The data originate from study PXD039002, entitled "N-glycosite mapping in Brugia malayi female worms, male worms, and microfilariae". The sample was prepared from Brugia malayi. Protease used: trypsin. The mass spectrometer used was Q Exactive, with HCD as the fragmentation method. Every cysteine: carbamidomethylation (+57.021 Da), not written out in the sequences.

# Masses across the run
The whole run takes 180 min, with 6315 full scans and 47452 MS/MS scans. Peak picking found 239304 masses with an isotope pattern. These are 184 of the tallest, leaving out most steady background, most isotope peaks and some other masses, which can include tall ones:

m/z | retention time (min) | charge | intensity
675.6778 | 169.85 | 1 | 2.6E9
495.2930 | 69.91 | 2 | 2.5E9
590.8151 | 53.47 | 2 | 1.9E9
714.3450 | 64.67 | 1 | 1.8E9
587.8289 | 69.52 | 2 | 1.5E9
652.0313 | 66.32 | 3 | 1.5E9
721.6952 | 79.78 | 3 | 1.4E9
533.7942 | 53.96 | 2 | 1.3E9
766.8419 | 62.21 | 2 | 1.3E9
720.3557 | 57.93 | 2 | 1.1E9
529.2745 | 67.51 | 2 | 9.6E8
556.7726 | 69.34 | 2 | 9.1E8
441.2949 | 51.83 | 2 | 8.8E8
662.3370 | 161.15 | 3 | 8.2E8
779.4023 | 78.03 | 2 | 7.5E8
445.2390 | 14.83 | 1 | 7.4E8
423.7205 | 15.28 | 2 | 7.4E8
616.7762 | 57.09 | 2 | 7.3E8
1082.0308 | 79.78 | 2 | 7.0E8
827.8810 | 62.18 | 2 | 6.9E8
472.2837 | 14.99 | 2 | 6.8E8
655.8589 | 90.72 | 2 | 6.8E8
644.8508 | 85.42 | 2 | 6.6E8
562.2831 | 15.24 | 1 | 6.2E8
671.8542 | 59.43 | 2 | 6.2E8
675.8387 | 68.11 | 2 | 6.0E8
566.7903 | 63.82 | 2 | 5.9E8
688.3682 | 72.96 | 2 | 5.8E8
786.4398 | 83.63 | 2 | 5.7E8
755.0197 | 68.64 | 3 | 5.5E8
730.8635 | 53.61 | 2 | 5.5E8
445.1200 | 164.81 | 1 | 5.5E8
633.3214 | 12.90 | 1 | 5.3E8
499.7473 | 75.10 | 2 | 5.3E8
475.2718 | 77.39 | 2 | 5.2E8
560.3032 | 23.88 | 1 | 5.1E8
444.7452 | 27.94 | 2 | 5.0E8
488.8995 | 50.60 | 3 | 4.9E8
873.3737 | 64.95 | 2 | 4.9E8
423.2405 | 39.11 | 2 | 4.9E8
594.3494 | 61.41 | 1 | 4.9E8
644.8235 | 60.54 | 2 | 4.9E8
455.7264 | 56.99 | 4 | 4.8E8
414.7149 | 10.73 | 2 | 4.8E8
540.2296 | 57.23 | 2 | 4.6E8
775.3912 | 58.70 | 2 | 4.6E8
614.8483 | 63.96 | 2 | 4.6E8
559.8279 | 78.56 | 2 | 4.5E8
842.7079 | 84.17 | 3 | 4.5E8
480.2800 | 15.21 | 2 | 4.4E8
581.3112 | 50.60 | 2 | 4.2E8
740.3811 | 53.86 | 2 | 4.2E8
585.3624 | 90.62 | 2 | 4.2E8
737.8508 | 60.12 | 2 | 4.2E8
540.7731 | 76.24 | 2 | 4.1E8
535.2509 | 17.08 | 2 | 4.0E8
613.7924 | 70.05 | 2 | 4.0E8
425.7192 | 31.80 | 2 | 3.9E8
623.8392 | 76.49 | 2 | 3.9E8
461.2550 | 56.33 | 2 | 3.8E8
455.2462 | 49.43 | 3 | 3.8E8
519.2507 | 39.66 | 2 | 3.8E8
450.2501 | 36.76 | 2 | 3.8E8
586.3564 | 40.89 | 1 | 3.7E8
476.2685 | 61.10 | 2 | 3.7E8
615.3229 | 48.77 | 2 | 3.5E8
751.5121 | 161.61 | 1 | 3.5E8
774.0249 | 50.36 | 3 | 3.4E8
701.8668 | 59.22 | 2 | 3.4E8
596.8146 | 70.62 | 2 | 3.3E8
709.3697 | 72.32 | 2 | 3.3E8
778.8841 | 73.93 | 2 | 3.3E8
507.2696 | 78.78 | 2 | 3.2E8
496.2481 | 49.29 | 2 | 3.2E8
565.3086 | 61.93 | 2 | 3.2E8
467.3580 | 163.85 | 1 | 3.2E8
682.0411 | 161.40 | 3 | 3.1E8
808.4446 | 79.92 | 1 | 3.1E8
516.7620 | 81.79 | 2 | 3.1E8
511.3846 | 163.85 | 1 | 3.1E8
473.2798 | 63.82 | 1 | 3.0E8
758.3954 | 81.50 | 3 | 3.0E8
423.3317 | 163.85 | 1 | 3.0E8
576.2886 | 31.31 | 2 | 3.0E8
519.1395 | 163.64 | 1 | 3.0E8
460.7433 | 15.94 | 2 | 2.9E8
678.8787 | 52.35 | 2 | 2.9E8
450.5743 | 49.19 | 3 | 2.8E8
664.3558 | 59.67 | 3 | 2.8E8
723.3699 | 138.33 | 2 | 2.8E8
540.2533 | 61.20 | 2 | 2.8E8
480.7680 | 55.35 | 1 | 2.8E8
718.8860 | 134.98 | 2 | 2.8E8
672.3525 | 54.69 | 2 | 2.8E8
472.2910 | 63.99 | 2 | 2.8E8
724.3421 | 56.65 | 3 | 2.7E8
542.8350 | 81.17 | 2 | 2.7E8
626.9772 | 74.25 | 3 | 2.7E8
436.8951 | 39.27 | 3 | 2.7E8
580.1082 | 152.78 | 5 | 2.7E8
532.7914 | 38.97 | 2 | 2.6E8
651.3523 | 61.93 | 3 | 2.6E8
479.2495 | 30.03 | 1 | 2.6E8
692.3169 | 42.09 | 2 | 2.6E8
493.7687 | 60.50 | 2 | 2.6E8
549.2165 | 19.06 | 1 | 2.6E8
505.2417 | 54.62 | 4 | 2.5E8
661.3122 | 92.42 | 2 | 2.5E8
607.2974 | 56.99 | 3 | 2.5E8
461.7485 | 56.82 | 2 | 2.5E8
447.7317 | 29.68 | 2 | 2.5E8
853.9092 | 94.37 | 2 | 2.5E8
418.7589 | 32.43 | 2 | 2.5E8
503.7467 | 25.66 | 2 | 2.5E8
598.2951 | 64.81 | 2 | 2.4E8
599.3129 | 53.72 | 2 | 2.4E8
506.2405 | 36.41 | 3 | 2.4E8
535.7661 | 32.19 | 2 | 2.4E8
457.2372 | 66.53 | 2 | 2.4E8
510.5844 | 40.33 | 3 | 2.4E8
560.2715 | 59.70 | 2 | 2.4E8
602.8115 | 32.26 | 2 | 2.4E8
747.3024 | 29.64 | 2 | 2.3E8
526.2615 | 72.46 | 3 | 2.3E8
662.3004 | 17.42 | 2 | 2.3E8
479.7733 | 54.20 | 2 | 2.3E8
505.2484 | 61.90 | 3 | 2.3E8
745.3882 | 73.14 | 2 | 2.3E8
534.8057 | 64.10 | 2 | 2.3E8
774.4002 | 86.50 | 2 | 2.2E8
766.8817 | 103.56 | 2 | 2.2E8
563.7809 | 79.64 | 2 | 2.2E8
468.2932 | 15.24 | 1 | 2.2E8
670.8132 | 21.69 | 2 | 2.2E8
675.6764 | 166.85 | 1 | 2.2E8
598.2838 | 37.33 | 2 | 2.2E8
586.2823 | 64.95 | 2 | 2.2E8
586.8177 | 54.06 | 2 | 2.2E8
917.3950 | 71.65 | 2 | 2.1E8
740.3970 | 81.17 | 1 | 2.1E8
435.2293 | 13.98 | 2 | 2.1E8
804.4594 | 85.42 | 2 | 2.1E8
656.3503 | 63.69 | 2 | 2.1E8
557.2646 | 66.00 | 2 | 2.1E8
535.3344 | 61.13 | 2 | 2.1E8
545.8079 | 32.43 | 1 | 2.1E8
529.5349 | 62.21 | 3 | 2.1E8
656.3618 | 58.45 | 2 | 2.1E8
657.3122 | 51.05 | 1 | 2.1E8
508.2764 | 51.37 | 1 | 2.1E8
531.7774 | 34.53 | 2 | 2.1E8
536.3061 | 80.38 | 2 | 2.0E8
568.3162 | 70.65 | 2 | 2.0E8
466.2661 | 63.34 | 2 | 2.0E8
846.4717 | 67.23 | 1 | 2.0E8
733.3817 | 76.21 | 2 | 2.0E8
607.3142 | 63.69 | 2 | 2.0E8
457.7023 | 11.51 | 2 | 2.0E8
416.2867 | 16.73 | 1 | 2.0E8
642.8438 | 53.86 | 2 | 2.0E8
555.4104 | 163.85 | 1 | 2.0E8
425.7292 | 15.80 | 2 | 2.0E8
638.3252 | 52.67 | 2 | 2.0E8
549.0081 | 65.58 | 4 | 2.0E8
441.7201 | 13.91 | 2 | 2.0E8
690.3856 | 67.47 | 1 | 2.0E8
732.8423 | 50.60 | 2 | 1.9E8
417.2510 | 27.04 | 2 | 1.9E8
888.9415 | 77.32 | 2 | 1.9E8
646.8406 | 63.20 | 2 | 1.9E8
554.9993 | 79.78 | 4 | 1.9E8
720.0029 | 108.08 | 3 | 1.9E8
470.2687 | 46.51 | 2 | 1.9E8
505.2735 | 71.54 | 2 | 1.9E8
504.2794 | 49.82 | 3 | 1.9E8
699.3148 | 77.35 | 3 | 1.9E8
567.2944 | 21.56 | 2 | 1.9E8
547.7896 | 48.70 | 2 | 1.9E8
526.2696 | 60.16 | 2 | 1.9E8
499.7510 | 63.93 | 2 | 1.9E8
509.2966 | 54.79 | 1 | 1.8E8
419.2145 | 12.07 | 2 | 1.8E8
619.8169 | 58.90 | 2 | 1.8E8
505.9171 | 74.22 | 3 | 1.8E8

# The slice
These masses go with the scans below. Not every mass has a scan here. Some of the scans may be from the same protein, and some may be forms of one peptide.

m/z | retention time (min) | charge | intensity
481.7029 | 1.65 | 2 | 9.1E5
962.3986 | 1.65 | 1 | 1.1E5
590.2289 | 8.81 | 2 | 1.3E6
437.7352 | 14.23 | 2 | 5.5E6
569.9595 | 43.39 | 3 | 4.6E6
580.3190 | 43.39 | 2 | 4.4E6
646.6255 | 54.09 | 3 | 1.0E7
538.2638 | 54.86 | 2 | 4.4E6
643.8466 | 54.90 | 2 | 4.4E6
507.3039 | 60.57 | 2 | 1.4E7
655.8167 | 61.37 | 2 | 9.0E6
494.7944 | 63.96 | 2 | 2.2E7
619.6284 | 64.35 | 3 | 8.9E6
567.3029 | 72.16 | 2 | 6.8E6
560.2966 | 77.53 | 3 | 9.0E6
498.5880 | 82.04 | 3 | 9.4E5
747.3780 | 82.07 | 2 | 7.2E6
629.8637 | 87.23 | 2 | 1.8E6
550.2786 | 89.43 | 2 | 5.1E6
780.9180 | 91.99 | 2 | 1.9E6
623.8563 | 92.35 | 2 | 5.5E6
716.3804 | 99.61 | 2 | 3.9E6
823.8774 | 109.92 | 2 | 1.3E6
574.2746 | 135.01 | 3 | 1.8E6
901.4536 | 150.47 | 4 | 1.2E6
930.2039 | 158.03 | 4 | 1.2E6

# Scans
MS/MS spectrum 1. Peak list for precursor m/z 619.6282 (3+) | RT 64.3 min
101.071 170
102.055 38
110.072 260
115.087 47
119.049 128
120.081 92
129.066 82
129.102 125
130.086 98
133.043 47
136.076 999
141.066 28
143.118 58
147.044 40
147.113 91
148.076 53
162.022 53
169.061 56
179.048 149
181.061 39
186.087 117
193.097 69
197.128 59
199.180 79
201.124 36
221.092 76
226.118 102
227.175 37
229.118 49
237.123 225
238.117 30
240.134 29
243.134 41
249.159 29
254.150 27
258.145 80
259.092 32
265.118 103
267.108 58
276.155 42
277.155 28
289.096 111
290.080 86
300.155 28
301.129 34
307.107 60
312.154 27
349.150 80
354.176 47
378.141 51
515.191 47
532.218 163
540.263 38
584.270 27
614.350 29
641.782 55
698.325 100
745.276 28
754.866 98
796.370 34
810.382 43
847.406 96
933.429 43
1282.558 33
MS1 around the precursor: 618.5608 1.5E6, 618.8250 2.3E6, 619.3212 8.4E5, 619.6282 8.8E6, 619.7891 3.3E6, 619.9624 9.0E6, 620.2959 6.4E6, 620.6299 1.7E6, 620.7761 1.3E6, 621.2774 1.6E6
Leading candidate: YGQLLDAYHEEYVEK
Assignment confidence: high, 99%
Source protein: BMA-LAM-3 (bma-lam-3, A0A0I9N666)
Peak labels:
| m/z | ion |
|---|---|
| 101.071 | Q immonium |
| 102.055 | E immonium |
| 110.072 | H immonium |
| 129.102 | y1-H2O |
| 130.086 | y1-NH3 |
| 136.076 | Y immonium |
| 147.113 | y1 |
| 186.087 | internal GQ |
| 193.097 | a2 |
| 199.180 | internal LL-CO |
| 201.124 | internal LD-CO |
| 221.092 | b2 |
| 227.175 | internal LL |
| 229.118 | internal LD |
| 258.145 | y2-H2O |
| 259.092 | internal EE |
| 267.108 | internal HE |
| 276.155 | y2 |
| 300.155 | internal LDA |
| 301.129 | internal YH |
| 349.150 | b3 |
| 584.270 | y9++ |
| 641.782 | y10++ |
| 698.325 | y11++ |
| 754.866 | y12++ |
| 796.370 | y6 |
| 810.382 | y13-NH3++ |
| 847.406 | y14++ |
| 933.429 | y7 |
| 1282.558 | y10 |

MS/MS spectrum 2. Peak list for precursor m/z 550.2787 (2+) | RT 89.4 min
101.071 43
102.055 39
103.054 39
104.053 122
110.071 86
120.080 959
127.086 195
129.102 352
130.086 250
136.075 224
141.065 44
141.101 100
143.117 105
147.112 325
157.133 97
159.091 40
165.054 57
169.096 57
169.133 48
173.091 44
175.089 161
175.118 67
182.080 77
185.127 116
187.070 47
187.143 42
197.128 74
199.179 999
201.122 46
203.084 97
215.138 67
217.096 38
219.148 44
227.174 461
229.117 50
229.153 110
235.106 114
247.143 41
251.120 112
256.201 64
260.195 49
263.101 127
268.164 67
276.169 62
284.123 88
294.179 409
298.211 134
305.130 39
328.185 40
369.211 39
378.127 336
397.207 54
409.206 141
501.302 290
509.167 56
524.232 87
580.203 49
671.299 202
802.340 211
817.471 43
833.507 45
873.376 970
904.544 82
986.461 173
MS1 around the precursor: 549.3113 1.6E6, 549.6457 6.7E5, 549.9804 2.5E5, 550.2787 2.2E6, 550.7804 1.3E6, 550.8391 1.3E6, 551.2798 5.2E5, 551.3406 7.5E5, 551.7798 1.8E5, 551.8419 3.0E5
Leading candidate: ILAMFDDFK
Assignment confidence: high, 99%
Source protein: BMA-LAM-3 (bma-lam-3, A0A0I9N666)
Peak labels:
| m/z | ion |
|---|---|
| 104.053 | M immonium |
| 120.080 | F immonium |
| 129.102 | y1-H2O |
| 130.086 | y1-NH3 |
| 147.112 | y1 |
| 157.133 | internal LA-CO |
| 175.089 | internal AM-CO |
| 185.127 | internal LA |
| 199.179 | a2 |
| 203.084 | internal AM |
| 227.174 | b2 |
| 235.106 | internal FD-CO |
| 263.101 | internal FD |
| 276.169 | y2-H2O |
| 294.179 | y2 |
| 298.211 | b3 |
| 378.127 | internal FDD |
| 409.206 | y3 |
| 509.167 | internal MFDD |
| 524.232 | y4 |
| 671.299 | y5 |
| 802.340 | y6 |
| 873.376 | y7 |
| 986.461 | y8 |

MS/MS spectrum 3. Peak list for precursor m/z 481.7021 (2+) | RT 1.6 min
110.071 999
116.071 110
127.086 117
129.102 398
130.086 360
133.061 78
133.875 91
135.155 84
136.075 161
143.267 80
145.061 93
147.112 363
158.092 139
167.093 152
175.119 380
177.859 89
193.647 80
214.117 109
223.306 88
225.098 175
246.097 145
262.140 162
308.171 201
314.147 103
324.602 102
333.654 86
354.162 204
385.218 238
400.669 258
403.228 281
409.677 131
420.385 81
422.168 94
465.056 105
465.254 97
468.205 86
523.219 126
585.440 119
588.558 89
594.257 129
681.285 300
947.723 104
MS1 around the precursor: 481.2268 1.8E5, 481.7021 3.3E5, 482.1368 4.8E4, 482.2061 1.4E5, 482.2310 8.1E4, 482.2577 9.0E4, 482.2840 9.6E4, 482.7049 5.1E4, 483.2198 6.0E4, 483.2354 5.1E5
Leading candidate: GSHSATCDK
Assignment confidence: high, 99%
Source protein: BMA-LAM-3 (bma-lam-3, A0A0I9N666)
Peak labels:
| m/z | ion |
|---|---|
| 110.071 | H immonium |
| 129.102 | y1-H2O |
| 130.086 | y1-NH3 |
| 145.061 | b2 |
| 147.112 | y1 |
| 225.098 | internal SH |
| 262.140 | y2 |
| 400.669 | y7-H2O++ |
| 409.677 | y7++ |
| 422.168 | y3 |
| 523.219 | y4 |
| 594.257 | y5 |
| 681.285 | y6 |

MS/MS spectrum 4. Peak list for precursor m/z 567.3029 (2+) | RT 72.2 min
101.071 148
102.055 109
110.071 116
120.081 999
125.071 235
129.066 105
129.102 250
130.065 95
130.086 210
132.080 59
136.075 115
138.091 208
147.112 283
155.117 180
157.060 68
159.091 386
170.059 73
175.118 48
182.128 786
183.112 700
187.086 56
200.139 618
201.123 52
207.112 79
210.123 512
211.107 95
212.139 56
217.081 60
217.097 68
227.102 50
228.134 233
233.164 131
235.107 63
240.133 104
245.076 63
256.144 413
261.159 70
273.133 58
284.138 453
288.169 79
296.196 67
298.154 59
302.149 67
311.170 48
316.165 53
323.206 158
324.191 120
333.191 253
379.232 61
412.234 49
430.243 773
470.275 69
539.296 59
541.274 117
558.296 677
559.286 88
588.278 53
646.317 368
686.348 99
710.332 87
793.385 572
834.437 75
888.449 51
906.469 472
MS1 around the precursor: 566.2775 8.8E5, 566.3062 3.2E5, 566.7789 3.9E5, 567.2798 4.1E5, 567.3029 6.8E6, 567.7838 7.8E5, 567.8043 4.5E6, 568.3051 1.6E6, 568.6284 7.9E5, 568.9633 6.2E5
Leading candidate: QVIFSEPWK
Assignment confidence: high, 99%
Source protein: BMA-LAM-3 (bma-lam-3, A0A0I9N666)
Peak labels:
| m/z | ion |
|---|---|
| 101.071 | a1 |
| 102.055 | E immonium |
| 120.081 | F immonium |
| 129.102 | y1-H2O |
| 130.086 | y1-NH3 |
| 147.112 | y1 |
| 159.091 | W immonium |
| 200.139 | a2 |
| 207.112 | internal FS-CO |
| 210.123 | b2-H2O |
| 211.107 | b2-NH3 |
| 217.081 | internal SE |
| 217.097 | internal FS-H2O |
| 227.102 | internal EP |
| 228.134 | b2 |
| 233.164 | internal IF-CO |
| 235.107 | internal FS |
| 256.144 | internal PW-CO |
| 261.159 | internal IF |
| 284.138 | internal PW |
| 316.165 | y2-NH3 |
| 323.206 | b3-H2O |
| 324.191 | b3-NH3 |
| 333.191 | y2 |
| 412.234 | y3-H2O |
| 430.243 | y3 |
| 470.275 | b4-H2O |
| 541.274 | y4-H2O |
| 558.296 | precursor-H2O++ |
| 559.286 | y4 |
| 646.317 | y5 |
| 686.348 | b6-H2O |
| 793.385 | y6 |
| 906.469 | y7 |

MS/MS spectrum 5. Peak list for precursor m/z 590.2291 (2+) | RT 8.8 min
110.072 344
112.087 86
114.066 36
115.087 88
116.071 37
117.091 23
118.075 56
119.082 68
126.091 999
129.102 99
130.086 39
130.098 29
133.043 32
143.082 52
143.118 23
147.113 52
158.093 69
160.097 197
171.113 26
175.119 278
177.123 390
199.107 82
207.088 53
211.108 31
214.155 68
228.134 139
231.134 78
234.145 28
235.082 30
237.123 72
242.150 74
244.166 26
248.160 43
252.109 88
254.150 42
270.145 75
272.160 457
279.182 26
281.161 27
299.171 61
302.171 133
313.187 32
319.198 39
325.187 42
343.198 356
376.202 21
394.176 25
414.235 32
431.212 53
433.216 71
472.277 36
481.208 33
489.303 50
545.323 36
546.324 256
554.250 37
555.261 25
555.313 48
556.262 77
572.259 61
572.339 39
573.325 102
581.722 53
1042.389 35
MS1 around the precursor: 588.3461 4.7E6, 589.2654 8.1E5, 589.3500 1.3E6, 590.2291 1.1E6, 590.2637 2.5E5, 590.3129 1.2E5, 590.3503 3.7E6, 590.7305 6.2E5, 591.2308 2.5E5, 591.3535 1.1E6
Leading candidate: HNTCGESCSK
Assignment confidence: fairly high, 90%
Source protein: BMA-LAM-3 (bma-lam-3, A0A0I9N666)
Peak labels:
| m/z | ion |
|---|---|
| 110.072 | H immonium |
| 129.102 | y1-H2O |
| 130.086 | y1-NH3 |
| 133.043 | C(cam) immonium |
| 147.113 | y1 |
| 234.145 | y2 |
| 235.082 | b2-NH3 |
| 252.109 | b2 |
| 394.176 | y3 |
| 481.208 | y4 |
| 581.722 | precursor-NH3++ |
| 1042.389 | y9 |

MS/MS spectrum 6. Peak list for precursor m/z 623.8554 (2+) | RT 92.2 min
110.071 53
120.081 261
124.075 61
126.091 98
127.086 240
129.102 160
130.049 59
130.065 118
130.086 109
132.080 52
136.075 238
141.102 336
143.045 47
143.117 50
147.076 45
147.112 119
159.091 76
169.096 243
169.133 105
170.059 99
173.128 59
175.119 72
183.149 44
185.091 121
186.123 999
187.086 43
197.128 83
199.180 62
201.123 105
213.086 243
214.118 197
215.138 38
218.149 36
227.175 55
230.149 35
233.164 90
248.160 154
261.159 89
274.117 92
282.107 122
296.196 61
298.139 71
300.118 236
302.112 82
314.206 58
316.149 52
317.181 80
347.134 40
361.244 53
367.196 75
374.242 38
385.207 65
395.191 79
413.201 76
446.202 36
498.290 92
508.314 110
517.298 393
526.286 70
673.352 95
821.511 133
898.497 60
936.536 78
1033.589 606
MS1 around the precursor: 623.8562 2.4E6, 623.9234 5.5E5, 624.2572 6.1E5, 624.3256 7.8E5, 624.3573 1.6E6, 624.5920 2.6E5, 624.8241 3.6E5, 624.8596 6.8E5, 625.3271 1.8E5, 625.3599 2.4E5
Leading candidate: NVPDSLLFLTK
Assignment confidence: high, 99%
Source protein: BMA-LAM-3 (bma-lam-3, A0A0I9N666)
Peak labels:
| m/z | ion |
|---|---|
| 120.081 | F immonium |
| 129.102 | y1-H2O |
| 130.086 | y1-NH3 |
| 147.112 | y1 |
| 169.133 | internal VP-CO |
| 173.128 | internal SL-CO |
| 185.091 | internal PD-CO |
| 186.123 | a2 |
| 197.128 | internal VP |
| 199.180 | internal LL-CO |
| 201.123 | internal SL |
| 213.086 | internal PD |
| 214.118 | b2 |
| 215.138 | internal LT |
| 227.175 | internal LL |
| 230.149 | y2-H2O |
| 233.164 | internal LF-CO |
| 248.160 | y2 |
| 261.159 | internal LF |
| 282.107 | internal PDS-H2O |
| 296.196 | internal SLL-H2O |
| 298.139 | internal DSL-H2O |
| 300.118 | internal PDS |
| 314.206 | internal SLL |
| 316.149 | internal DSL |
| 361.244 | y3 |
| 374.242 | internal LLF |
| 413.201 | internal PDSL |
| 508.314 | y4 |
| 517.298 | y9++ |
| 526.286 | internal PDSLL |
| 673.352 | internal PDSLLF |
| 821.511 | y7 |
| 936.536 | y8 |
| 1033.589 | y9 |

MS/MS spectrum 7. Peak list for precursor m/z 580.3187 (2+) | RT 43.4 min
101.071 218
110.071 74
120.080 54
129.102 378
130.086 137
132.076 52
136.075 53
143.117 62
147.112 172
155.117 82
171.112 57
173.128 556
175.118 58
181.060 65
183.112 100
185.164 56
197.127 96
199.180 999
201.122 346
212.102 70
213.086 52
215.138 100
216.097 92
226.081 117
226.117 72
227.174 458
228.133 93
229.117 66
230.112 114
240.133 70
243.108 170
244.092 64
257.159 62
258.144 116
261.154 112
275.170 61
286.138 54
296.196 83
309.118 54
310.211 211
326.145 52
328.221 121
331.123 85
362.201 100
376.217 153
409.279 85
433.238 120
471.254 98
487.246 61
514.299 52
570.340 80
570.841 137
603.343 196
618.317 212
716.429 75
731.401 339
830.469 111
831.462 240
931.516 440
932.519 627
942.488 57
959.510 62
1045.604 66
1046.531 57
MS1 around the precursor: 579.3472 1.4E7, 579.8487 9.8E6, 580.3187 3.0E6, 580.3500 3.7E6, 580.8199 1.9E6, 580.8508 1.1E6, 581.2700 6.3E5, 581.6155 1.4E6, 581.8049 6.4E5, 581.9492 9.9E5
Leading candidate: LSQDLGLATNK
Assignment confidence: high, 99%
Source protein: BMA-LAM-3 (bma-lam-3, A0A0I9N666)
Peak labels:
| m/z | ion |
|---|---|
| 101.071 | Q immonium |
| 129.102 | y1-H2O |
| 130.086 | y1-NH3 |
| 147.112 | y1 |
| 173.128 | a2 |
| 183.112 | b2-H2O |
| 201.122 | b2 |
| 261.154 | y2 |
| 286.138 | internal DLG |
| 331.123 | internal SQD |
| 362.201 | y3 |
| 433.238 | y4 |
| 471.254 | y9-H2O++ |
| 603.343 | y6 |
| 716.429 | y7 |
| 942.488 | y9-NH3 |
| 959.510 | y9 |
Apparently also in the isolation window: ILTVINQTQK, 2+, precursor 579.35. Ions: b2 227.174, y2 275.170, b3 328.221, y3 376.217, y5 618.317, y6 731.401, y7 830.469, y8 931.516

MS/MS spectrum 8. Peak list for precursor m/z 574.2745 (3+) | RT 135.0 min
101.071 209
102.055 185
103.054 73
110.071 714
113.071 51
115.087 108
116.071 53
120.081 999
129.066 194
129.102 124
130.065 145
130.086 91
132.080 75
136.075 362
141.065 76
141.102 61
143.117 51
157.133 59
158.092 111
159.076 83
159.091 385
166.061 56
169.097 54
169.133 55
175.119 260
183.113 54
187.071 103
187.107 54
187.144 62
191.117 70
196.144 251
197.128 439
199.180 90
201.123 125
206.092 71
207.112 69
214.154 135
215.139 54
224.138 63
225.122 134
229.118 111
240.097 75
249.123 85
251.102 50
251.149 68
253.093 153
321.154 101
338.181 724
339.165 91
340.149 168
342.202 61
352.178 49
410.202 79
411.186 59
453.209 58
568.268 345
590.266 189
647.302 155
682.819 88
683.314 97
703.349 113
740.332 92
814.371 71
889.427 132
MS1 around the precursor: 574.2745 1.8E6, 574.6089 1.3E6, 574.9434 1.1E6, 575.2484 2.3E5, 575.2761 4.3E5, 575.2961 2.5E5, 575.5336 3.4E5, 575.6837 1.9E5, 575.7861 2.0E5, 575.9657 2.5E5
Leading candidate: QLDAFEQWLHDYR
Assignment confidence: high, 99%
Source protein: BMA-LAM-3 (bma-lam-3, A0A0I9N666)
Peak labels:
| m/z | ion |
|---|---|
| 101.071 | a1 |
| 102.055 | E immonium |
| 110.071 | H immonium |
| 120.081 | F immonium |
| 136.075 | Y immonium |
| 158.092 | y1-NH3 |
| 159.076 | internal DA-CO |
| 159.091 | W immonium |
| 175.119 | y1 |
| 187.071 | internal DA |
| 201.123 | internal LD-CO |
| 214.154 | a2 |
| 224.138 | b2-H2O |
| 225.122 | b2-NH3 |
| 229.118 | internal LD |
| 251.149 | internal LH |
| 253.093 | internal HD |
| 321.154 | y2-NH3 |
| 338.181 | y2 |
| 339.165 | b3-H2O |
| 340.149 | b3-NH3 |
| 352.178 | y5++ |
| 410.202 | b4-H2O |
| 411.186 | b4-NH3 |
| 453.209 | y3 |
| 568.268 | precursor-H2O+++ |
| 590.266 | y4 |
| 647.302 | y9++ |
| 682.819 | y10++ |
| 683.314 | b11-H2O++ |
| 703.349 | y5 |
| 740.332 | y11++ |
| 814.371 | b7-H2O |
| 889.427 | y6 |

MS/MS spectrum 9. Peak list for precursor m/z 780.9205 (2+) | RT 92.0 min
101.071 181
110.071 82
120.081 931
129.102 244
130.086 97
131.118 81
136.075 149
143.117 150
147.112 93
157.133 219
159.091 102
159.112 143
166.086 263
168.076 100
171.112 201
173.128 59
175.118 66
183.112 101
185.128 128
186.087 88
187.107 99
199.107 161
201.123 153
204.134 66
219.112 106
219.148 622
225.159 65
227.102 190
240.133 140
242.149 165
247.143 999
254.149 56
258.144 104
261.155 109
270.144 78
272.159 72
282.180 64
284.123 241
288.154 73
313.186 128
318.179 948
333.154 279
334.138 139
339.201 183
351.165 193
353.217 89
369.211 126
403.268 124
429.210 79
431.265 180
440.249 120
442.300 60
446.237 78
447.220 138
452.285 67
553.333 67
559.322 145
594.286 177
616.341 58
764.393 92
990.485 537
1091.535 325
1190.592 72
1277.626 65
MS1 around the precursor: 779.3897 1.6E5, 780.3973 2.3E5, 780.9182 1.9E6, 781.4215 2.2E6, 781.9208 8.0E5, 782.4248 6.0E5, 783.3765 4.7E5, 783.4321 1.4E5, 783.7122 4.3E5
Leading candidate: LGLSVTPEGIFEGGGK
Assignment confidence: high, 99%
Source protein: BMA-LAM-3 (bma-lam-3, A0A0I9N666)
Peak labels:
| m/z | ion |
|---|---|
| 120.081 | F immonium |
| 129.102 | y1-H2O |
| 130.086 | y1-NH3 |
| 143.117 | a2 |
| 147.112 | y1 |
| 171.112 | b2 |
| 187.107 | y2-NH3 |
| 204.134 | y2 |
| 240.133 | internal GLS-H2O |
| 258.144 | internal GLS |
| 261.155 | y3 |
| 270.144 | internal SVT-H2O |
| 284.123 | internal PEG |
| 288.154 | internal SVT |
| 318.179 | y4 |
| 334.138 | internal FEG |
| 353.217 | b4-H2O |
| 429.210 | y5-H2O |
| 447.220 | y5 |
| 452.285 | b5-H2O |
| 553.333 | b6-H2O |
| 594.286 | y6 |
| 764.393 | y8 |
| 990.485 | y10 |
| 1091.535 | y11 |
| 1190.592 | y12 |
| 1277.626 | y13 |

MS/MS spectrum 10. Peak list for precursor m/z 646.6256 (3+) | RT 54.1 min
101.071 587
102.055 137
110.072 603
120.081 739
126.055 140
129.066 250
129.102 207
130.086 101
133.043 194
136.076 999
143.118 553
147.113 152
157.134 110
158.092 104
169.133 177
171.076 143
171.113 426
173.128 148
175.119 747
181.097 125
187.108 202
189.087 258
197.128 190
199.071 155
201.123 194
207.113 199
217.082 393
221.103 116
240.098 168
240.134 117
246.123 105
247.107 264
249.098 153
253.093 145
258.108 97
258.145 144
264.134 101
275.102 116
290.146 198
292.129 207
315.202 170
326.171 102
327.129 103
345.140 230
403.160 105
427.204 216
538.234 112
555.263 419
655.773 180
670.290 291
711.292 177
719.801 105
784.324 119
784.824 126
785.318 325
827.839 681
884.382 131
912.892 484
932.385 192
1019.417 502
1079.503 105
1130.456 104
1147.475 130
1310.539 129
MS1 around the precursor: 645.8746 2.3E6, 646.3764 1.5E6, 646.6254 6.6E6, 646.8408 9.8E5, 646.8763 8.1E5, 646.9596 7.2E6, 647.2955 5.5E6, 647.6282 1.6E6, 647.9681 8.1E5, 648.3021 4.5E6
Leading candidate: IGISEQYQSFDDQHDR
Assignment confidence: high, 99%
Source protein: BMA-LAM-3 (bma-lam-3, A0A0I9N666)
Peak labels:
| m/z | ion |
|---|---|
| 101.071 | Q immonium |
| 102.055 | E immonium |
| 110.072 | H immonium |
| 120.081 | F immonium |
| 136.076 | Y immonium |
| 143.118 | a2 |
| 158.092 | y1-NH3 |
| 171.113 | b2 |
| 173.128 | internal IS-CO |
| 175.119 | y1 |
| 189.087 | internal SE-CO |
| 199.071 | internal SE-H2O |
| 201.123 | internal IS |
| 217.082 | internal SE |
| 240.098 | internal EQ-H2O |
| 240.134 | internal GIS-H2O |
| 253.093 | internal HD |
| 258.108 | internal EQ |
| 258.145 | internal GIS |
| 264.134 | internal QY-CO |
| 290.146 | y2 |
| 292.129 | internal QY |
| 327.129 | internal SEQ-H2O |
| 345.140 | internal SEQ |
| 427.204 | y3 |
| 538.234 | y4-NH3 |
| 555.263 | y4 |
| 655.773 | y10++ |
| 670.290 | y5 |
| 711.292 | y11-NH3++ |
| 719.801 | y11++ |
| 784.324 | y12++ |
| 784.824 | y12++ isotope |
| 785.318 | y6 |
| 827.839 | y13++ |
| 884.382 | y14++ |
| 912.892 | y15++ |
| 932.385 | y7 |
| 1019.417 | y8 |
| 1130.456 | y9-NH3 |
| 1147.475 | y9 |
| 1310.539 | y10 |

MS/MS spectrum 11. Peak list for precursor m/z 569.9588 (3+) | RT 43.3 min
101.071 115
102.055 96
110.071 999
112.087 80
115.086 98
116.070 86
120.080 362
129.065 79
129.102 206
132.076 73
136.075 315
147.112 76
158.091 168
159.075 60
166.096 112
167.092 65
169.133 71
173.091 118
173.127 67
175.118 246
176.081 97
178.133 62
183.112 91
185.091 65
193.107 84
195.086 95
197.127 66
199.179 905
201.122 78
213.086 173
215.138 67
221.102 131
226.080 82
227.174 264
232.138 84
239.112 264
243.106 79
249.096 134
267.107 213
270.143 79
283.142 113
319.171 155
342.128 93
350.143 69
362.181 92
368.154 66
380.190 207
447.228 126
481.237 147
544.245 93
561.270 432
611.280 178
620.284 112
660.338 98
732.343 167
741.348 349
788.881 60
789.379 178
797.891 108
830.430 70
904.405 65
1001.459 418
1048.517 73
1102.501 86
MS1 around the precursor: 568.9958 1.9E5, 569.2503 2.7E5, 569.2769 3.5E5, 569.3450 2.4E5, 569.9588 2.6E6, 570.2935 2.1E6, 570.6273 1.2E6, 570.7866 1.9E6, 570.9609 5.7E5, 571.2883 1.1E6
Leading candidate: IILEHTPDEVNQSGR
Assignment confidence: high, 99%
Source protein: BMA-LAM-3 (bma-lam-3, A0A0I9N666)
Peak labels:
| m/z | ion |
|---|---|
| 101.071 | Q immonium |
| 102.055 | E immonium |
| 110.071 | H immonium |
| 112.087 | R-NH3 immonium |
| 158.091 | y1-NH3 |
| 175.118 | y1 |
| 185.091 | internal PD-CO |
| 199.179 | a2 |
| 213.086 | internal PD |
| 221.102 | internal HT-H2O |
| 227.174 | b2 |
| 232.138 | y2 |
| 239.112 | internal HT |
| 243.106 | internal NQ |
| 249.096 | internal EH-H2O |
| 267.107 | internal EH |
| 319.171 | y3 |
| 342.128 | internal PDE |
| 350.143 | internal EHT-H2O |
| 362.181 | internal LEH-H2O |
| 368.154 | internal EHT |
| 380.190 | internal LEH |
| 447.228 | y4 |
| 481.237 | internal LEHT |
| 544.245 | y5-NH3 |
| 561.270 | y5 |
| 611.280 | y11-H2O++ |
| 620.284 | y11++ |
| 660.338 | y6 |
| 732.343 | y13-H2O++ |
| 741.348 | y13++ |
| 788.881 | y14-H2O++ |
| 789.379 | y7 |
| 797.891 | y14++ |
| 904.405 | y8 |
| 1001.459 | y9 |
| 1048.517 | b9 |
| 1102.501 | y10 |

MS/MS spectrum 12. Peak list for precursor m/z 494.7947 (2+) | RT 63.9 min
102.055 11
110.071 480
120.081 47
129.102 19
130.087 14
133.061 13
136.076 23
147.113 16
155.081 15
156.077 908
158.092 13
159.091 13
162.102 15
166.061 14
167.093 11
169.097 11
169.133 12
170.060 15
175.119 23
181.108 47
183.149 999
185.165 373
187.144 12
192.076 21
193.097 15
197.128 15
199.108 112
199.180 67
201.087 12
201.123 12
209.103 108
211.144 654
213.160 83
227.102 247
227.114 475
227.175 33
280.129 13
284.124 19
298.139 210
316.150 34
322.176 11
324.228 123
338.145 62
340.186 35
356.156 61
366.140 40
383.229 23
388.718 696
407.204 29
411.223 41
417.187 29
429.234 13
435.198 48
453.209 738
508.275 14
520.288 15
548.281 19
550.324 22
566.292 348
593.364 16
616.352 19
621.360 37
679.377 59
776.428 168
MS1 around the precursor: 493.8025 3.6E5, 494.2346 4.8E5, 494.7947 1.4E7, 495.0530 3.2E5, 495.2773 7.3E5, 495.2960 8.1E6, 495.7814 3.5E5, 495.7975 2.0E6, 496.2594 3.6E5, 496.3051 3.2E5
Leading candidate: LVPIIPEAH
Assignment confidence: high, 99%
Source protein: BMA-LAM-3 (bma-lam-3, A0A0I9N666)
Peak labels:
| m/z | ion |
|---|---|
| 102.055 | E immonium |
| 110.071 | H immonium |
| 156.077 | y1 |
| 169.133 | internal VP-CO |
| 183.149 | internal PI-CO |
| 185.165 | a2 |
| 197.128 | internal VP |
| 199.108 | internal PE-CO |
| 199.180 | internal II-CO |
| 201.087 | internal EA |
| 209.103 | y2-H2O |
| 211.144 | internal PI |
| 213.160 | b2 |
| 227.102 | internal PE |
| 227.114 | y2 |
| 227.175 | internal II |
| 280.129 | internal PEA-H2O |
| 298.139 | internal PEA |
| 322.176 | internal IPE-H2O |
| 324.228 | internal PII |
| 338.145 | y3-H2O |
| 340.186 | internal IPE |
| 356.156 | y3 |
| 388.718 | y7++ |
| 411.223 | internal IPEA |
| 435.198 | y4-H2O |
| 453.209 | y4 |
| 548.281 | y5-H2O |
| 550.324 | internal PIIPE |
| 566.292 | y5 |
| 621.360 | internal PIIPEA |
| 679.377 | y6 |
| 776.428 | y7 |

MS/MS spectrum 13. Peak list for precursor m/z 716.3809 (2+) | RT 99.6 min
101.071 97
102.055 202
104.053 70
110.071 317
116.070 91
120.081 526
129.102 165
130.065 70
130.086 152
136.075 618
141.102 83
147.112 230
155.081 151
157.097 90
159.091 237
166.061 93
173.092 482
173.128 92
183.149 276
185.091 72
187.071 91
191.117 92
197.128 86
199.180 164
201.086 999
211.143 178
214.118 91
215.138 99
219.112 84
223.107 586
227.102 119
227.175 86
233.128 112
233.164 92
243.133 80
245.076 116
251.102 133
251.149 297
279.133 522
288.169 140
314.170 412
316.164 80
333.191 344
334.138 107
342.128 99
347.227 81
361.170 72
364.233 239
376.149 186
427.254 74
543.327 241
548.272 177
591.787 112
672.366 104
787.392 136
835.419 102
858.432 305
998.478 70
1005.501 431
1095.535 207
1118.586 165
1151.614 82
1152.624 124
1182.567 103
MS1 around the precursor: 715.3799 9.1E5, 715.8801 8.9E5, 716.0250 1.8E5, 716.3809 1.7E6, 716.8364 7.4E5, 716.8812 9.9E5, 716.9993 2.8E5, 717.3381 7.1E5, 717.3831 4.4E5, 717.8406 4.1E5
Leading candidate: AEILFADEPIWK
Assignment confidence: high, 99%
Source protein: Bm7621, isoform a (Bm18140, A0A1P6BRW8)
Peak labels:
| m/z | ion |
|---|---|
| 102.055 | E immonium |
| 120.081 | F immonium |
| 129.102 | y1-H2O |
| 130.086 | y1-NH3 |
| 147.112 | y1 |
| 159.091 | W immonium |
| 173.092 | a2 |
| 201.086 | b2 |
| 314.170 | b3 |
| 316.164 | y2-NH3 |
| 333.191 | y2 |
| 334.138 | internal FAD |
| 342.128 | internal DEP |
| 427.254 | b4 |
| 543.327 | y4 |
| 672.366 | y5 |
| 787.392 | y6 |
| 858.432 | y7 |
| 1005.501 | y8 |
| 1118.586 | y9 |
Apparently also in the isolation window: SYSPYDMLESIK, 2+, precursor 716.84. Ions: b2 251.102, y3 347.227, y7 835.419, y8 998.478, y9 1095.535, y10 1182.567

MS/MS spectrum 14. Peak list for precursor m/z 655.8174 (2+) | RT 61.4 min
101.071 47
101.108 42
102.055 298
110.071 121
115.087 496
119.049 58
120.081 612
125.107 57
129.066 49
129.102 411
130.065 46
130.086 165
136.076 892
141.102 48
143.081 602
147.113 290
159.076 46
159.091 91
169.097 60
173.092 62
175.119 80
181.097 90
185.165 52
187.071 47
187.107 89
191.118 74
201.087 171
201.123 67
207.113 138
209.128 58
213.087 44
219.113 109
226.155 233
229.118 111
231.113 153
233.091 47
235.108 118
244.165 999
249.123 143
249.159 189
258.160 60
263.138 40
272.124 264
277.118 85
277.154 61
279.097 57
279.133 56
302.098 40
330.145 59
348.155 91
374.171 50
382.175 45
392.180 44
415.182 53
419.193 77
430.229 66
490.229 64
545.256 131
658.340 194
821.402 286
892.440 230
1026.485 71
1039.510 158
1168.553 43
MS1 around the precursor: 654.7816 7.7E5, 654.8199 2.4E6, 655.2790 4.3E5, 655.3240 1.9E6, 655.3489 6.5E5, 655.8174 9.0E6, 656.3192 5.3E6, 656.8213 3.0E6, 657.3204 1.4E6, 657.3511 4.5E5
Leading candidate: AAEFAYIDADPK
Assignment confidence: high, 99%
Source protein: BMA-LAM-3 (bma-lam-3, A0A0I9N666)
Peak labels:
| m/z | ion |
|---|---|
| 101.108 | K immonium |
| 102.055 | E immonium |
| 115.087 | a2 |
| 120.081 | F immonium |
| 129.102 | y1-H2O |
| 130.086 | y1-NH3 |
| 136.076 | Y immonium |
| 143.081 | b2 |
| 147.113 | y1 |
| 159.076 | internal DA-CO |
| 173.092 | internal AE-CO |
| 187.071 | internal DA |
| 191.118 | internal FA-CO |
| 201.087 | internal AE |
| 201.123 | internal ID-CO |
| 207.113 | internal AY-CO |
| 213.087 | internal DP |
| 219.113 | internal FA |
| 226.155 | y2-H2O |
| 229.118 | internal ID |
| 235.108 | internal AY |
| 244.165 | y2 |
| 249.123 | internal EF-CO |
| 249.159 | internal YI-CO |
| 272.124 | b3 |
| 277.118 | internal EF |
| 277.154 | internal YI |
| 302.098 | internal DAD |
| 330.145 | internal AEF-H2O |
| 348.155 | internal AEF |
| 382.175 | internal FAY |
| 392.180 | internal YID |
| 415.182 | internal IDAD |
| 419.193 | b4 |
| 430.229 | y4 |
| 490.229 | b5 |
| 545.256 | y5 |
| 658.340 | y6 |
| 821.402 | y7 |
| 892.440 | y8 |
| 1039.510 | y9 |
| 1168.553 | y10 |

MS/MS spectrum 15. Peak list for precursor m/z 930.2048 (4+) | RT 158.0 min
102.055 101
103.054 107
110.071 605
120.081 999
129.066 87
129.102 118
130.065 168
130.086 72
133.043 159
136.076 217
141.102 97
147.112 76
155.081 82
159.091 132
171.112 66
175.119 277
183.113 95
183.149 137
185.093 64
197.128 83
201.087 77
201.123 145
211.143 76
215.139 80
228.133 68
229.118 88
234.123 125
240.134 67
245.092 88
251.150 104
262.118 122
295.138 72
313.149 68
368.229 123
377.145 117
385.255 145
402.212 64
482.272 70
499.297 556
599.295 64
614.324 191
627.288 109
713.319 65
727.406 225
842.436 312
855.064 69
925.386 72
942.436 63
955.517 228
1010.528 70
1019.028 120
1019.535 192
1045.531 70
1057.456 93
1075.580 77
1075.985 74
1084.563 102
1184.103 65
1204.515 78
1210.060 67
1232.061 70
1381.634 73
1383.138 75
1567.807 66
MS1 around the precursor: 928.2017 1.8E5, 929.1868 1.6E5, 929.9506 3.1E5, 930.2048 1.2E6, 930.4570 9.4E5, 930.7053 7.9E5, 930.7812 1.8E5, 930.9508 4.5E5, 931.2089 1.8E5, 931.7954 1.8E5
Leading candidate: NFDIHWNEFFGCIQSVRPSQVAELDLDNPIR isolated at M+1
Assignment confidence: high, 99%
Source protein: BMA-LAM-3 (bma-lam-3, A0A0I9N666)
Peak labels:
| m/z | ion |
|---|---|
| 102.055 | E immonium |
| 110.071 | H immonium |
| 120.081 | F immonium |
| 133.043 | C(cam) immonium |
| 159.091 | W immonium |
| 171.112 | internal VA |
| 175.119 | y1 |
| 183.149 | internal PI-CO |
| 185.093 | internal PS |
| 201.087 | internal AE |
| 201.123 | internal DI-CO |
| 211.143 | internal PI |
| 228.133 | internal QV |
| 229.118 | internal DI |
| 234.123 | a2 |
| 245.092 | b2-NH3 |
| 251.150 | internal IH |
| 262.118 | b2 |
| 295.138 | internal PSQ-H2O |
| 313.149 | internal PSQ |
| 368.229 | y3-NH3 |
| 377.145 | b3 |
| 385.255 | y3 |
| 482.272 | y4-NH3 |
| 499.297 | y4 |
| 599.295 | a5 |
| 614.324 | y5 |
| 627.288 | b5 |
| 727.406 | y6 |
| 842.436 | y7 |
| 955.517 | y8 |
| 1010.528 | y18-NH3++ |
| 1019.028 | y18++ |
| 1019.535 | y18++ isotope |
| 1075.580 | y19++ |
| 1075.985 | b17++ |
| 1084.563 | y9 |
| 1184.103 | y21++ |
| 1232.061 | b20++ |
| 1381.634 | b23++ |

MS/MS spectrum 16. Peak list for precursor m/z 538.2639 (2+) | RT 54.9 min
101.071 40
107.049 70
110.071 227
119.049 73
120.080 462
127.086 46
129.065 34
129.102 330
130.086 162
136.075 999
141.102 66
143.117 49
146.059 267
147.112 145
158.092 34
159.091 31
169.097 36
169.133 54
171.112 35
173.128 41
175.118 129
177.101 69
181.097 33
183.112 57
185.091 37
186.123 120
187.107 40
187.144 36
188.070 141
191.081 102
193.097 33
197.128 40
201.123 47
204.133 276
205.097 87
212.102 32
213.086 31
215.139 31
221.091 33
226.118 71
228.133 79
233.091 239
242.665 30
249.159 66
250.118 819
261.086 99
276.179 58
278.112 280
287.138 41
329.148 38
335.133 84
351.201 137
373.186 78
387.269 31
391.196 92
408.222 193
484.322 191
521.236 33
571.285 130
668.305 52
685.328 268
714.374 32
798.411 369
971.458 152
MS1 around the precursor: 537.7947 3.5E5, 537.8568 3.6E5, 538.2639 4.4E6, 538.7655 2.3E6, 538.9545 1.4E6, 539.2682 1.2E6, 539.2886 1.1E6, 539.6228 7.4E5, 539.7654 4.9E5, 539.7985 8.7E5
Leading candidate: NYINYGFGK
Assignment confidence: high, 99%
Source protein: BMA-LAM-3 (bma-lam-3, A0A0I9N666)
Peak labels:
| m/z | ion |
|---|---|
| 120.080 | F immonium |
| 129.102 | y1-H2O |
| 130.086 | y1-NH3 |
| 136.075 | Y immonium |
| 147.112 | y1 |
| 177.101 | internal GF-CO |
| 186.123 | y2-H2O |
| 187.107 | y2-NH3 |
| 193.097 | internal YG-CO |
| 204.133 | y2 |
| 205.097 | internal GF |
| 221.091 | internal YG |
| 228.133 | internal IN |
| 250.118 | a2 |
| 261.086 | b2-NH3 |
| 278.112 | b2 |
| 335.133 | internal NYG |
| 351.201 | y3 |
| 373.186 | b3-H2O |
| 391.196 | b3 |
| 408.222 | y4 |
| 571.285 | y5 |
| 668.305 | b5 |
| 685.328 | y6 |
| 798.411 | y7 |

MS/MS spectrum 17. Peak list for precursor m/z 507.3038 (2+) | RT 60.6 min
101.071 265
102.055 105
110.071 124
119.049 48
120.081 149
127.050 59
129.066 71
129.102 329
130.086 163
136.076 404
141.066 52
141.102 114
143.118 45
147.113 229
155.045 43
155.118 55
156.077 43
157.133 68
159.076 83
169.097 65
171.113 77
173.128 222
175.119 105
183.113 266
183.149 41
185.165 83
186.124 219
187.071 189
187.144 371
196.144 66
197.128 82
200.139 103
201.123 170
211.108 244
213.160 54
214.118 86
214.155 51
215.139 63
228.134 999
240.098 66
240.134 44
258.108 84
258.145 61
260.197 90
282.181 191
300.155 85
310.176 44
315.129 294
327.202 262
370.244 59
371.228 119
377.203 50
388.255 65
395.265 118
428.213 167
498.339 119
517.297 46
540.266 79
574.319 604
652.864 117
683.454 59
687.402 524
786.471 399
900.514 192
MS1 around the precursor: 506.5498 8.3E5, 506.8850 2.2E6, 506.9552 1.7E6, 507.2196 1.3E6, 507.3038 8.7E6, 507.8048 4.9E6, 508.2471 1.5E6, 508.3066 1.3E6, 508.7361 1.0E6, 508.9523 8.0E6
Leading candidate: INVLGEQIK
Assignment confidence: high, 99%
Source protein: BMA-LAM-3 (bma-lam-3, A0A0I9N666)
Peak labels:
| m/z | ion |
|---|---|
| 101.071 | Q immonium |
| 102.055 | E immonium |
| 129.102 | y1-H2O |
| 130.086 | y1-NH3 |
| 143.118 | internal LG-CO |
| 147.113 | y1 |
| 159.076 | internal GE-CO |
| 171.113 | internal LG |
| 185.165 | internal VL-CO |
| 186.124 | internal NV-CO |
| 187.071 | internal GE |
| 200.139 | a2 |
| 211.108 | b2-NH3 |
| 213.160 | internal VL |
| 214.118 | internal NV |
| 228.134 | b2 |
| 240.098 | internal EQ-H2O |
| 258.108 | internal EQ |
| 260.197 | y2 |
| 300.155 | internal LGE |
| 310.176 | b3-NH3 |
| 315.129 | internal GEQ |
| 327.202 | b3 |
| 370.244 | y3-H2O |
| 371.228 | y3-NH3 |
| 388.255 | y3 |
| 428.213 | internal LGEQ |
| 517.297 | y4 |
| 574.319 | y5 |
| 687.402 | y6 |
| 786.471 | y7 |
| 900.514 | y8 |

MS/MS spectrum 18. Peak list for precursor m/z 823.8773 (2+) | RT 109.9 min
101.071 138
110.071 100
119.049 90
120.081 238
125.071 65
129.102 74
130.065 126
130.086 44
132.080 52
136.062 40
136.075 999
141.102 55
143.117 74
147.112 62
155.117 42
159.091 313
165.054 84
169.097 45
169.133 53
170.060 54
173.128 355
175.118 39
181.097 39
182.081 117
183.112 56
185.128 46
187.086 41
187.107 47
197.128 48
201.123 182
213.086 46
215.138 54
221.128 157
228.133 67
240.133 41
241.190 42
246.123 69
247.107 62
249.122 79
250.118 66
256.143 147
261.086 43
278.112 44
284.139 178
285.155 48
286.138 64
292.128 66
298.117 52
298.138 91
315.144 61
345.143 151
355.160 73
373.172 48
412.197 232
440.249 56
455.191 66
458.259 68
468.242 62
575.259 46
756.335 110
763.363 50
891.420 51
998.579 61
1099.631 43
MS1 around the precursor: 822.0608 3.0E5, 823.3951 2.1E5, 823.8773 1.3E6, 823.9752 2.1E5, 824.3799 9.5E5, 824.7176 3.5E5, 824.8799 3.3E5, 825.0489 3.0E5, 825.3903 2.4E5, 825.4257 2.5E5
Leading candidate: SLDGINYQPWQYY
Assignment confidence: high, 99%
Source protein: BMA-LAM-3 (bma-lam-3, A0A0I9N666)
Peak labels:
| m/z | ion |
|---|---|
| 101.071 | Q immonium |
| 136.075 | Y immonium |
| 159.091 | W immonium |
| 173.128 | a2 |
| 182.081 | y1 |
| 183.112 | b2-H2O |
| 201.123 | b2 |
| 228.133 | internal IN |
| 250.118 | internal NY-CO |
| 256.143 | internal PW-CO |
| 278.112 | internal NY |
| 284.139 | internal PW |
| 285.155 | internal GIN |
| 286.138 | internal LDG |
| 292.128 | internal YQ |
| 298.138 | b3-H2O |
| 315.144 | internal WQ |
| 345.143 | y2 |
| 355.160 | b4-H2O |
| 373.172 | b4 |
| 412.197 | internal QPW |
| 455.191 | y3-H2O |
| 468.242 | b5-H2O |
| 575.259 | internal YQPW |
| 756.335 | y5 |
| 763.363 | b7 |
| 891.420 | b8 |

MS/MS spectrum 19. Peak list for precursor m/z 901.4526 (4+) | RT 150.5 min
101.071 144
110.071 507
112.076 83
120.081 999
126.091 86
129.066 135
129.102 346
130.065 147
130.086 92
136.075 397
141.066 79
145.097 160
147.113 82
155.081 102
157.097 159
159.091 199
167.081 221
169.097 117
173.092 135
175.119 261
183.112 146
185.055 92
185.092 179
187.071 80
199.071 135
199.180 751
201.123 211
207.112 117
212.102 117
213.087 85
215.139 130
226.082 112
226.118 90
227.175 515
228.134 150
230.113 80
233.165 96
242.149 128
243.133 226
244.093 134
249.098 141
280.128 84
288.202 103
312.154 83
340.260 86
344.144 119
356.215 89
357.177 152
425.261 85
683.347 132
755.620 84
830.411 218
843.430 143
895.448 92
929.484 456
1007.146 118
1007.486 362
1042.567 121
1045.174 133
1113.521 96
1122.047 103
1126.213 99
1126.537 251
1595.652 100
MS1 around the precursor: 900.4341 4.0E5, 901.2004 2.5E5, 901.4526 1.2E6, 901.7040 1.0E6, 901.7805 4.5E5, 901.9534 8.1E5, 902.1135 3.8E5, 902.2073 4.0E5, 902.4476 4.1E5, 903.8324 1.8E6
Leading candidate: LLIENPSFANDSTLQNMDKEDALIVFEEHIR isolated at M+1
Assignment confidence: fairly high, 85%
Alternatives: something unlisted (very low, 15%)
Source protein: Bm7621, isoform a (Bm18140, A0A1P6BRW8)
Peak labels:
| m/z | ion |
|---|---|
| 101.071 | Q immonium |
| 110.071 | H immonium |
| 120.081 | F immonium |
| 175.119 | y1 |
| 199.180 | a2 |
| 227.175 | b2 |
| 288.202 | y2 |
| 340.260 | b3 |
| 356.215 | internal LIE |
| 357.177 | internal IEN |
| 425.261 | y3 |
| 683.347 | y5 |
| 830.411 | y6 |
| 929.484 | y7 |
| 1007.146 | y26+++ |
| 1007.486 | y26+++ isotope |
| 1042.567 | y8 |
| 1045.174 | y27+++ |
| 1122.047 | b20-H2O++ |

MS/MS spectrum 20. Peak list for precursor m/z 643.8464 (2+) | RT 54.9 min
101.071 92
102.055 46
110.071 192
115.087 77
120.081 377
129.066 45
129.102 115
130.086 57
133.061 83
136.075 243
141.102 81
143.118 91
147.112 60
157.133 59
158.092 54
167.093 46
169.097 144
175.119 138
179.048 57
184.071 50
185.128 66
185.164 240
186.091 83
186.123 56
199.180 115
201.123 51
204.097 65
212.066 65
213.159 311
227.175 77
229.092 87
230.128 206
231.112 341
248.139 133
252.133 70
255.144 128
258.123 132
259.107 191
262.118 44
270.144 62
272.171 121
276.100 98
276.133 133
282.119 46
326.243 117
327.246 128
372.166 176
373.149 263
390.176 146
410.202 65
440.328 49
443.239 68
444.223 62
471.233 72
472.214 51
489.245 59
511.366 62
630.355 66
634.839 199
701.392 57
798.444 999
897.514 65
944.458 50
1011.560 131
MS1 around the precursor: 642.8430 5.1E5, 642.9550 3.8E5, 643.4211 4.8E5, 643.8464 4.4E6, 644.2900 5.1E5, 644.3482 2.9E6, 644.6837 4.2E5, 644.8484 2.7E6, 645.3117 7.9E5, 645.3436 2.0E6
Leading candidate: QFNVPATTGVPR
Assignment confidence: high, 99%
Source protein: BMA-LAM-3 (bma-lam-3, A0A0I9N666)
Peak labels:
| m/z | ion |
|---|---|
| 101.071 | a1 |
| 120.081 | F immonium |
| 141.102 | internal PA-CO |
| 158.092 | y1-NH3 |
| 169.097 | internal PA |
| 175.119 | y1 |
| 248.139 | a2 |
| 252.133 | internal PAT-H2O |
| 255.144 | y2-NH3 |
| 258.123 | b2-H2O |
| 259.107 | b2-NH3 |
| 262.118 | internal FN |
| 270.144 | internal PAT |
| 272.171 | y2 |
| 276.133 | b2 |
| 372.166 | b3-H2O |
| 373.149 | b3-NH3 |
| 390.176 | b3 |
| 471.233 | b4-H2O |
| 472.214 | b4-NH3 |
| 489.245 | b4 |
| 630.355 | y6 |
| 634.839 | precursor-H2O++ |
| 701.392 | y7 |
| 798.444 | y8 |
| 897.514 | y9 |
| 1011.560 | y10 |

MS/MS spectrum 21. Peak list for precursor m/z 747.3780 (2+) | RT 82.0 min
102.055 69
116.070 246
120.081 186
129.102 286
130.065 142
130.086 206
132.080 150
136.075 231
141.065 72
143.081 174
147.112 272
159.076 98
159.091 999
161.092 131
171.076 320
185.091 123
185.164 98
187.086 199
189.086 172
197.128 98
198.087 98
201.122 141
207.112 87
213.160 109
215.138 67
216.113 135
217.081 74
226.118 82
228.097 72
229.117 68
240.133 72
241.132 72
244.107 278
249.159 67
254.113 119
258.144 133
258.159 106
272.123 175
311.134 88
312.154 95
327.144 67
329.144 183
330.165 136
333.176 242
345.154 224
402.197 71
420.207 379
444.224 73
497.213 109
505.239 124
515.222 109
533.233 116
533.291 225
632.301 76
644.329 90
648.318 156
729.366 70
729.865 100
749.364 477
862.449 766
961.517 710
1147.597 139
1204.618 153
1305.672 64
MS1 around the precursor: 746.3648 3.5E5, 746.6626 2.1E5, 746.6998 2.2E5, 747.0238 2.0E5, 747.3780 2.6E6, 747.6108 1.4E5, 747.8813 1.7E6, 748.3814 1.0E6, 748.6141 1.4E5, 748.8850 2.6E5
Leading candidate: STTGWVLTDLSGEK
Assignment confidence: high, 99%
Source protein: BMA-LAM-3 (bma-lam-3, A0A0I9N666)
Peak labels:
| m/z | ion |
|---|---|
| 102.055 | E immonium |
| 129.102 | y1-H2O |
| 130.086 | y1-NH3 |
| 141.065 | internal TG-H2O |
| 147.112 | y1 |
| 159.076 | internal TG |
| 159.091 | W immonium |
| 161.092 | a2 |
| 171.076 | b2-H2O |
| 185.164 | internal VL-CO |
| 189.086 | b2 |
| 197.128 | internal LT-H2O |
| 201.122 | internal LS |
| 213.160 | internal VL |
| 215.138 | internal LT |
| 216.113 | internal GW-CO |
| 217.081 | internal TD |
| 229.117 | internal DL |
| 244.107 | internal GW |
| 258.144 | y2-H2O |
| 272.123 | b3-H2O |
| 312.154 | internal LTD-H2O |
| 327.144 | internal TGW-H2O |
| 329.144 | b4-H2O |
| 330.165 | internal LTD |
| 333.176 | y3 |
| 345.154 | internal TGW |
| 402.197 | y4-H2O |
| 420.207 | y4 |
| 444.224 | internal TGWV |
| 505.239 | a5 |
| 515.222 | b5-H2O |
| 533.233 | b5 |
| 533.291 | y5 |
| 632.301 | b6 |
| 644.329 | y12-H2O++ |
| 648.318 | y6 |
| 749.364 | y7 |
| 862.449 | y8 |
| 961.517 | y9 |
| 1147.597 | y10 |
| 1204.618 | y11 |
| 1305.672 | y12 |

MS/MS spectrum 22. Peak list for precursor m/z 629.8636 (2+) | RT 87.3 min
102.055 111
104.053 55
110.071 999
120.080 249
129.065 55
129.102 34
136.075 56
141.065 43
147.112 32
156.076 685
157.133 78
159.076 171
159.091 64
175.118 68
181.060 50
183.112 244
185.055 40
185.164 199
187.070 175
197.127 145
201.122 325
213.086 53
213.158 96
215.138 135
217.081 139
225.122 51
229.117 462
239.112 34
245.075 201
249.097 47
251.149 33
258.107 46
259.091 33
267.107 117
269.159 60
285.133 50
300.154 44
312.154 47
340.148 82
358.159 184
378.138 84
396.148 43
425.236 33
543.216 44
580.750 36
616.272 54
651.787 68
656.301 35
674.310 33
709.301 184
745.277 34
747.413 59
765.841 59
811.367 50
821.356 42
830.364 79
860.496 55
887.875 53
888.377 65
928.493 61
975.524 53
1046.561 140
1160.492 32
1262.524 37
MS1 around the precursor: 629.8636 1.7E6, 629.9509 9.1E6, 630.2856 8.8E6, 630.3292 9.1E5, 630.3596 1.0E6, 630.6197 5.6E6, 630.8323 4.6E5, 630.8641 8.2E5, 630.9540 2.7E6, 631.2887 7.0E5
Leading candidate: VLADLNTMLIR
Assignment confidence: fairly high, 90%
Source protein: BMA-LAM-3 (bma-lam-3, A0A0I9N666)
Peak labels:
| m/z | ion |
|---|---|
| 104.053 | M immonium |
| 175.118 | y1 |
| 185.164 | a2 |
| 213.158 | b2 |
| 747.413 | y6 |
| 860.496 | y7 |
| 975.524 | y8 |
| 1046.561 | y9 |
Apparently also in the isolation window: LDEIDAADSFHEEFLH, 3+, precursor 629.95. Ions: y1 156.076, b2 229.117, y2 269.159, b3 358.159, y5 674.310, y6 811.367, y9 1160.492

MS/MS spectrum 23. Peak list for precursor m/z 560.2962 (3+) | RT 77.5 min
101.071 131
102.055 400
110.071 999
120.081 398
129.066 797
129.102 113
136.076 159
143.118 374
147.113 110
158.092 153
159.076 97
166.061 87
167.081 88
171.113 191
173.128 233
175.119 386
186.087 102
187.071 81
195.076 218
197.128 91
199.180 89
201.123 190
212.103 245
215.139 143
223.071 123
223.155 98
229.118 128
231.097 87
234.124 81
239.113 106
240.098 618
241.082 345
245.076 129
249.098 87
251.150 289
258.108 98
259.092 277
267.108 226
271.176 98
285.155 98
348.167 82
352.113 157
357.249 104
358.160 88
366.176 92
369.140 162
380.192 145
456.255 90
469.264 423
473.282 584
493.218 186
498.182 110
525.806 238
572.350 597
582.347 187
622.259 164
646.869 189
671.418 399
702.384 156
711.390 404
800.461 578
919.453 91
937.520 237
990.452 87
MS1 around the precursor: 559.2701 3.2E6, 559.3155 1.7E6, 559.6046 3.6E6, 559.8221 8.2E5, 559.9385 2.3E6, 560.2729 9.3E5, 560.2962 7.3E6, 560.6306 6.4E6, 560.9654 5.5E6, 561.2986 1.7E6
Leading candidate: EQEEILHEVVGQLR
Assignment confidence: high, 99%
Source protein: BMA-LAM-3 (bma-lam-3, A0A0I9N666)
Peak labels:
| m/z | ion |
|---|---|
| 101.071 | Q immonium |
| 102.055 | a1 |
| 110.071 | H immonium |
| 158.092 | y1-NH3 |
| 175.119 | y1 |
| 186.087 | internal GQ |
| 201.123 | internal EV-CO |
| 223.155 | internal LH-CO |
| 229.118 | internal EV |
| 231.097 | internal EE-CO |
| 239.113 | internal HE-CO |
| 240.098 | b2-H2O |
| 241.082 | b2-NH3 |
| 249.098 | internal HE-H2O |
| 251.150 | internal LH |
| 258.108 | b2 |
| 259.092 | internal EE |
| 267.108 | internal HE |
| 271.176 | y2-NH3 |
| 285.155 | internal VGQ |
| 348.167 | internal HEV-H2O |
| 366.176 | internal HEV |
| 369.140 | b3-H2O |
| 380.192 | internal LHE |
| 456.255 | y4-NH3 |
| 469.264 | y8++ |
| 473.282 | y4 |
| 498.182 | b4-H2O |
| 525.806 | y9++ |
| 572.350 | y5 |
| 582.347 | y10++ |
| 646.869 | y11++ |
| 671.418 | y6 |
| 702.384 | y12-H2O++ |
| 711.390 | y12++ |
| 800.461 | y7 |
| 937.520 | y8 |
| 990.452 | b8-H2O |

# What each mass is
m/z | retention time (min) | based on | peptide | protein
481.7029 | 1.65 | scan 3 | GSHSATCDK | bma-lam-3
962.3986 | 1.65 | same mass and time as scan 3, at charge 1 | GSHSATCDK | bma-lam-3
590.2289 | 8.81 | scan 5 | HNTCGESCSK | bma-lam-3
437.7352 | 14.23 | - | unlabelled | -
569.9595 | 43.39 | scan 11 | IILEHTPDEVNQSGR | bma-lam-3
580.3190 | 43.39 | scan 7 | LSQDLGLATNK | bma-lam-3
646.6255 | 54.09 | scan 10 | IGISEQYQSFDDQHDR | bma-lam-3
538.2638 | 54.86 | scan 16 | NYINYGFGK | bma-lam-3
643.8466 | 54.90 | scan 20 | QFNVPATTGVPR | bma-lam-3
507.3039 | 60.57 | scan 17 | INVLGEQIK | bma-lam-3
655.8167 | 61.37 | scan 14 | AAEFAYIDADPK | bma-lam-3
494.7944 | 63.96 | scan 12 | LVPIIPEAH | bma-lam-3
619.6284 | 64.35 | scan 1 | YGQLLDAYHEEYVEK | bma-lam-3
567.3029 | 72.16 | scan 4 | QVIFSEPWK | bma-lam-3
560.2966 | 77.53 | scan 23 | EQEEILHEVVGQLR | bma-lam-3
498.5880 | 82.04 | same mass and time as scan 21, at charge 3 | STTGWVLTDLSGEK | bma-lam-3
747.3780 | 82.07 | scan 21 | STTGWVLTDLSGEK | bma-lam-3
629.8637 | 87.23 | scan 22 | VLADLNTMLIR | bma-lam-3
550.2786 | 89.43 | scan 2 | ILAMFDDFK | bma-lam-3
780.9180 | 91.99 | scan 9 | LGLSVTPEGIFEGGGK | bma-lam-3
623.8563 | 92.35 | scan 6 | NVPDSLLFLTK | bma-lam-3
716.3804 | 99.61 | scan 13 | AEILFADEPIWK | Bm7621, isoform a (A0A1P6BRW8)
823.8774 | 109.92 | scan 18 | SLDGINYQPWQYY | bma-lam-3
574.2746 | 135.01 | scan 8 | QLDAFEQWLHDYR | bma-lam-3
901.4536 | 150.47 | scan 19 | LLIENPSFANDSTLQNMDKEDALIVFEEHIR isolated at M+1 | Bm7621, isoform a (A0A1P6BRW8)
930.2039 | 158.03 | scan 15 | NFDIHWNEFFGCIQSVRPSQVAELDLDNPIR isolated at M+1 | bma-lam-3

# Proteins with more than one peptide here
- Scans 1, 2, 3, 4, 5, 6, 7, 8, 9, 10, 11, 12, 14, 15, 16, 17, 18, 20, 21, 22 and 23: 21 peptides of BMA-LAM-3 (bma-lam-3, A0A0I9N666). These scans cover residues 159-171, 181-192, 314-323, 365-380, 543-556, 672-682, 935-943, 1297-1305, 1390-1404, 1793-1815, 1879-1891, 1952-1960, 1984-1998, 2054-2065, 2122-2137, 2219-2227, 2280-2290, 2407-2417, 2597-2627 and 2820-2828 of its 3332 residues.
- Scans 13 and 19: 2 peptides of Bm7621, isoform a (Bm18140, A0A1P6BRW8). These scans cover residues 337-348 and 407-437 of its 774 residues.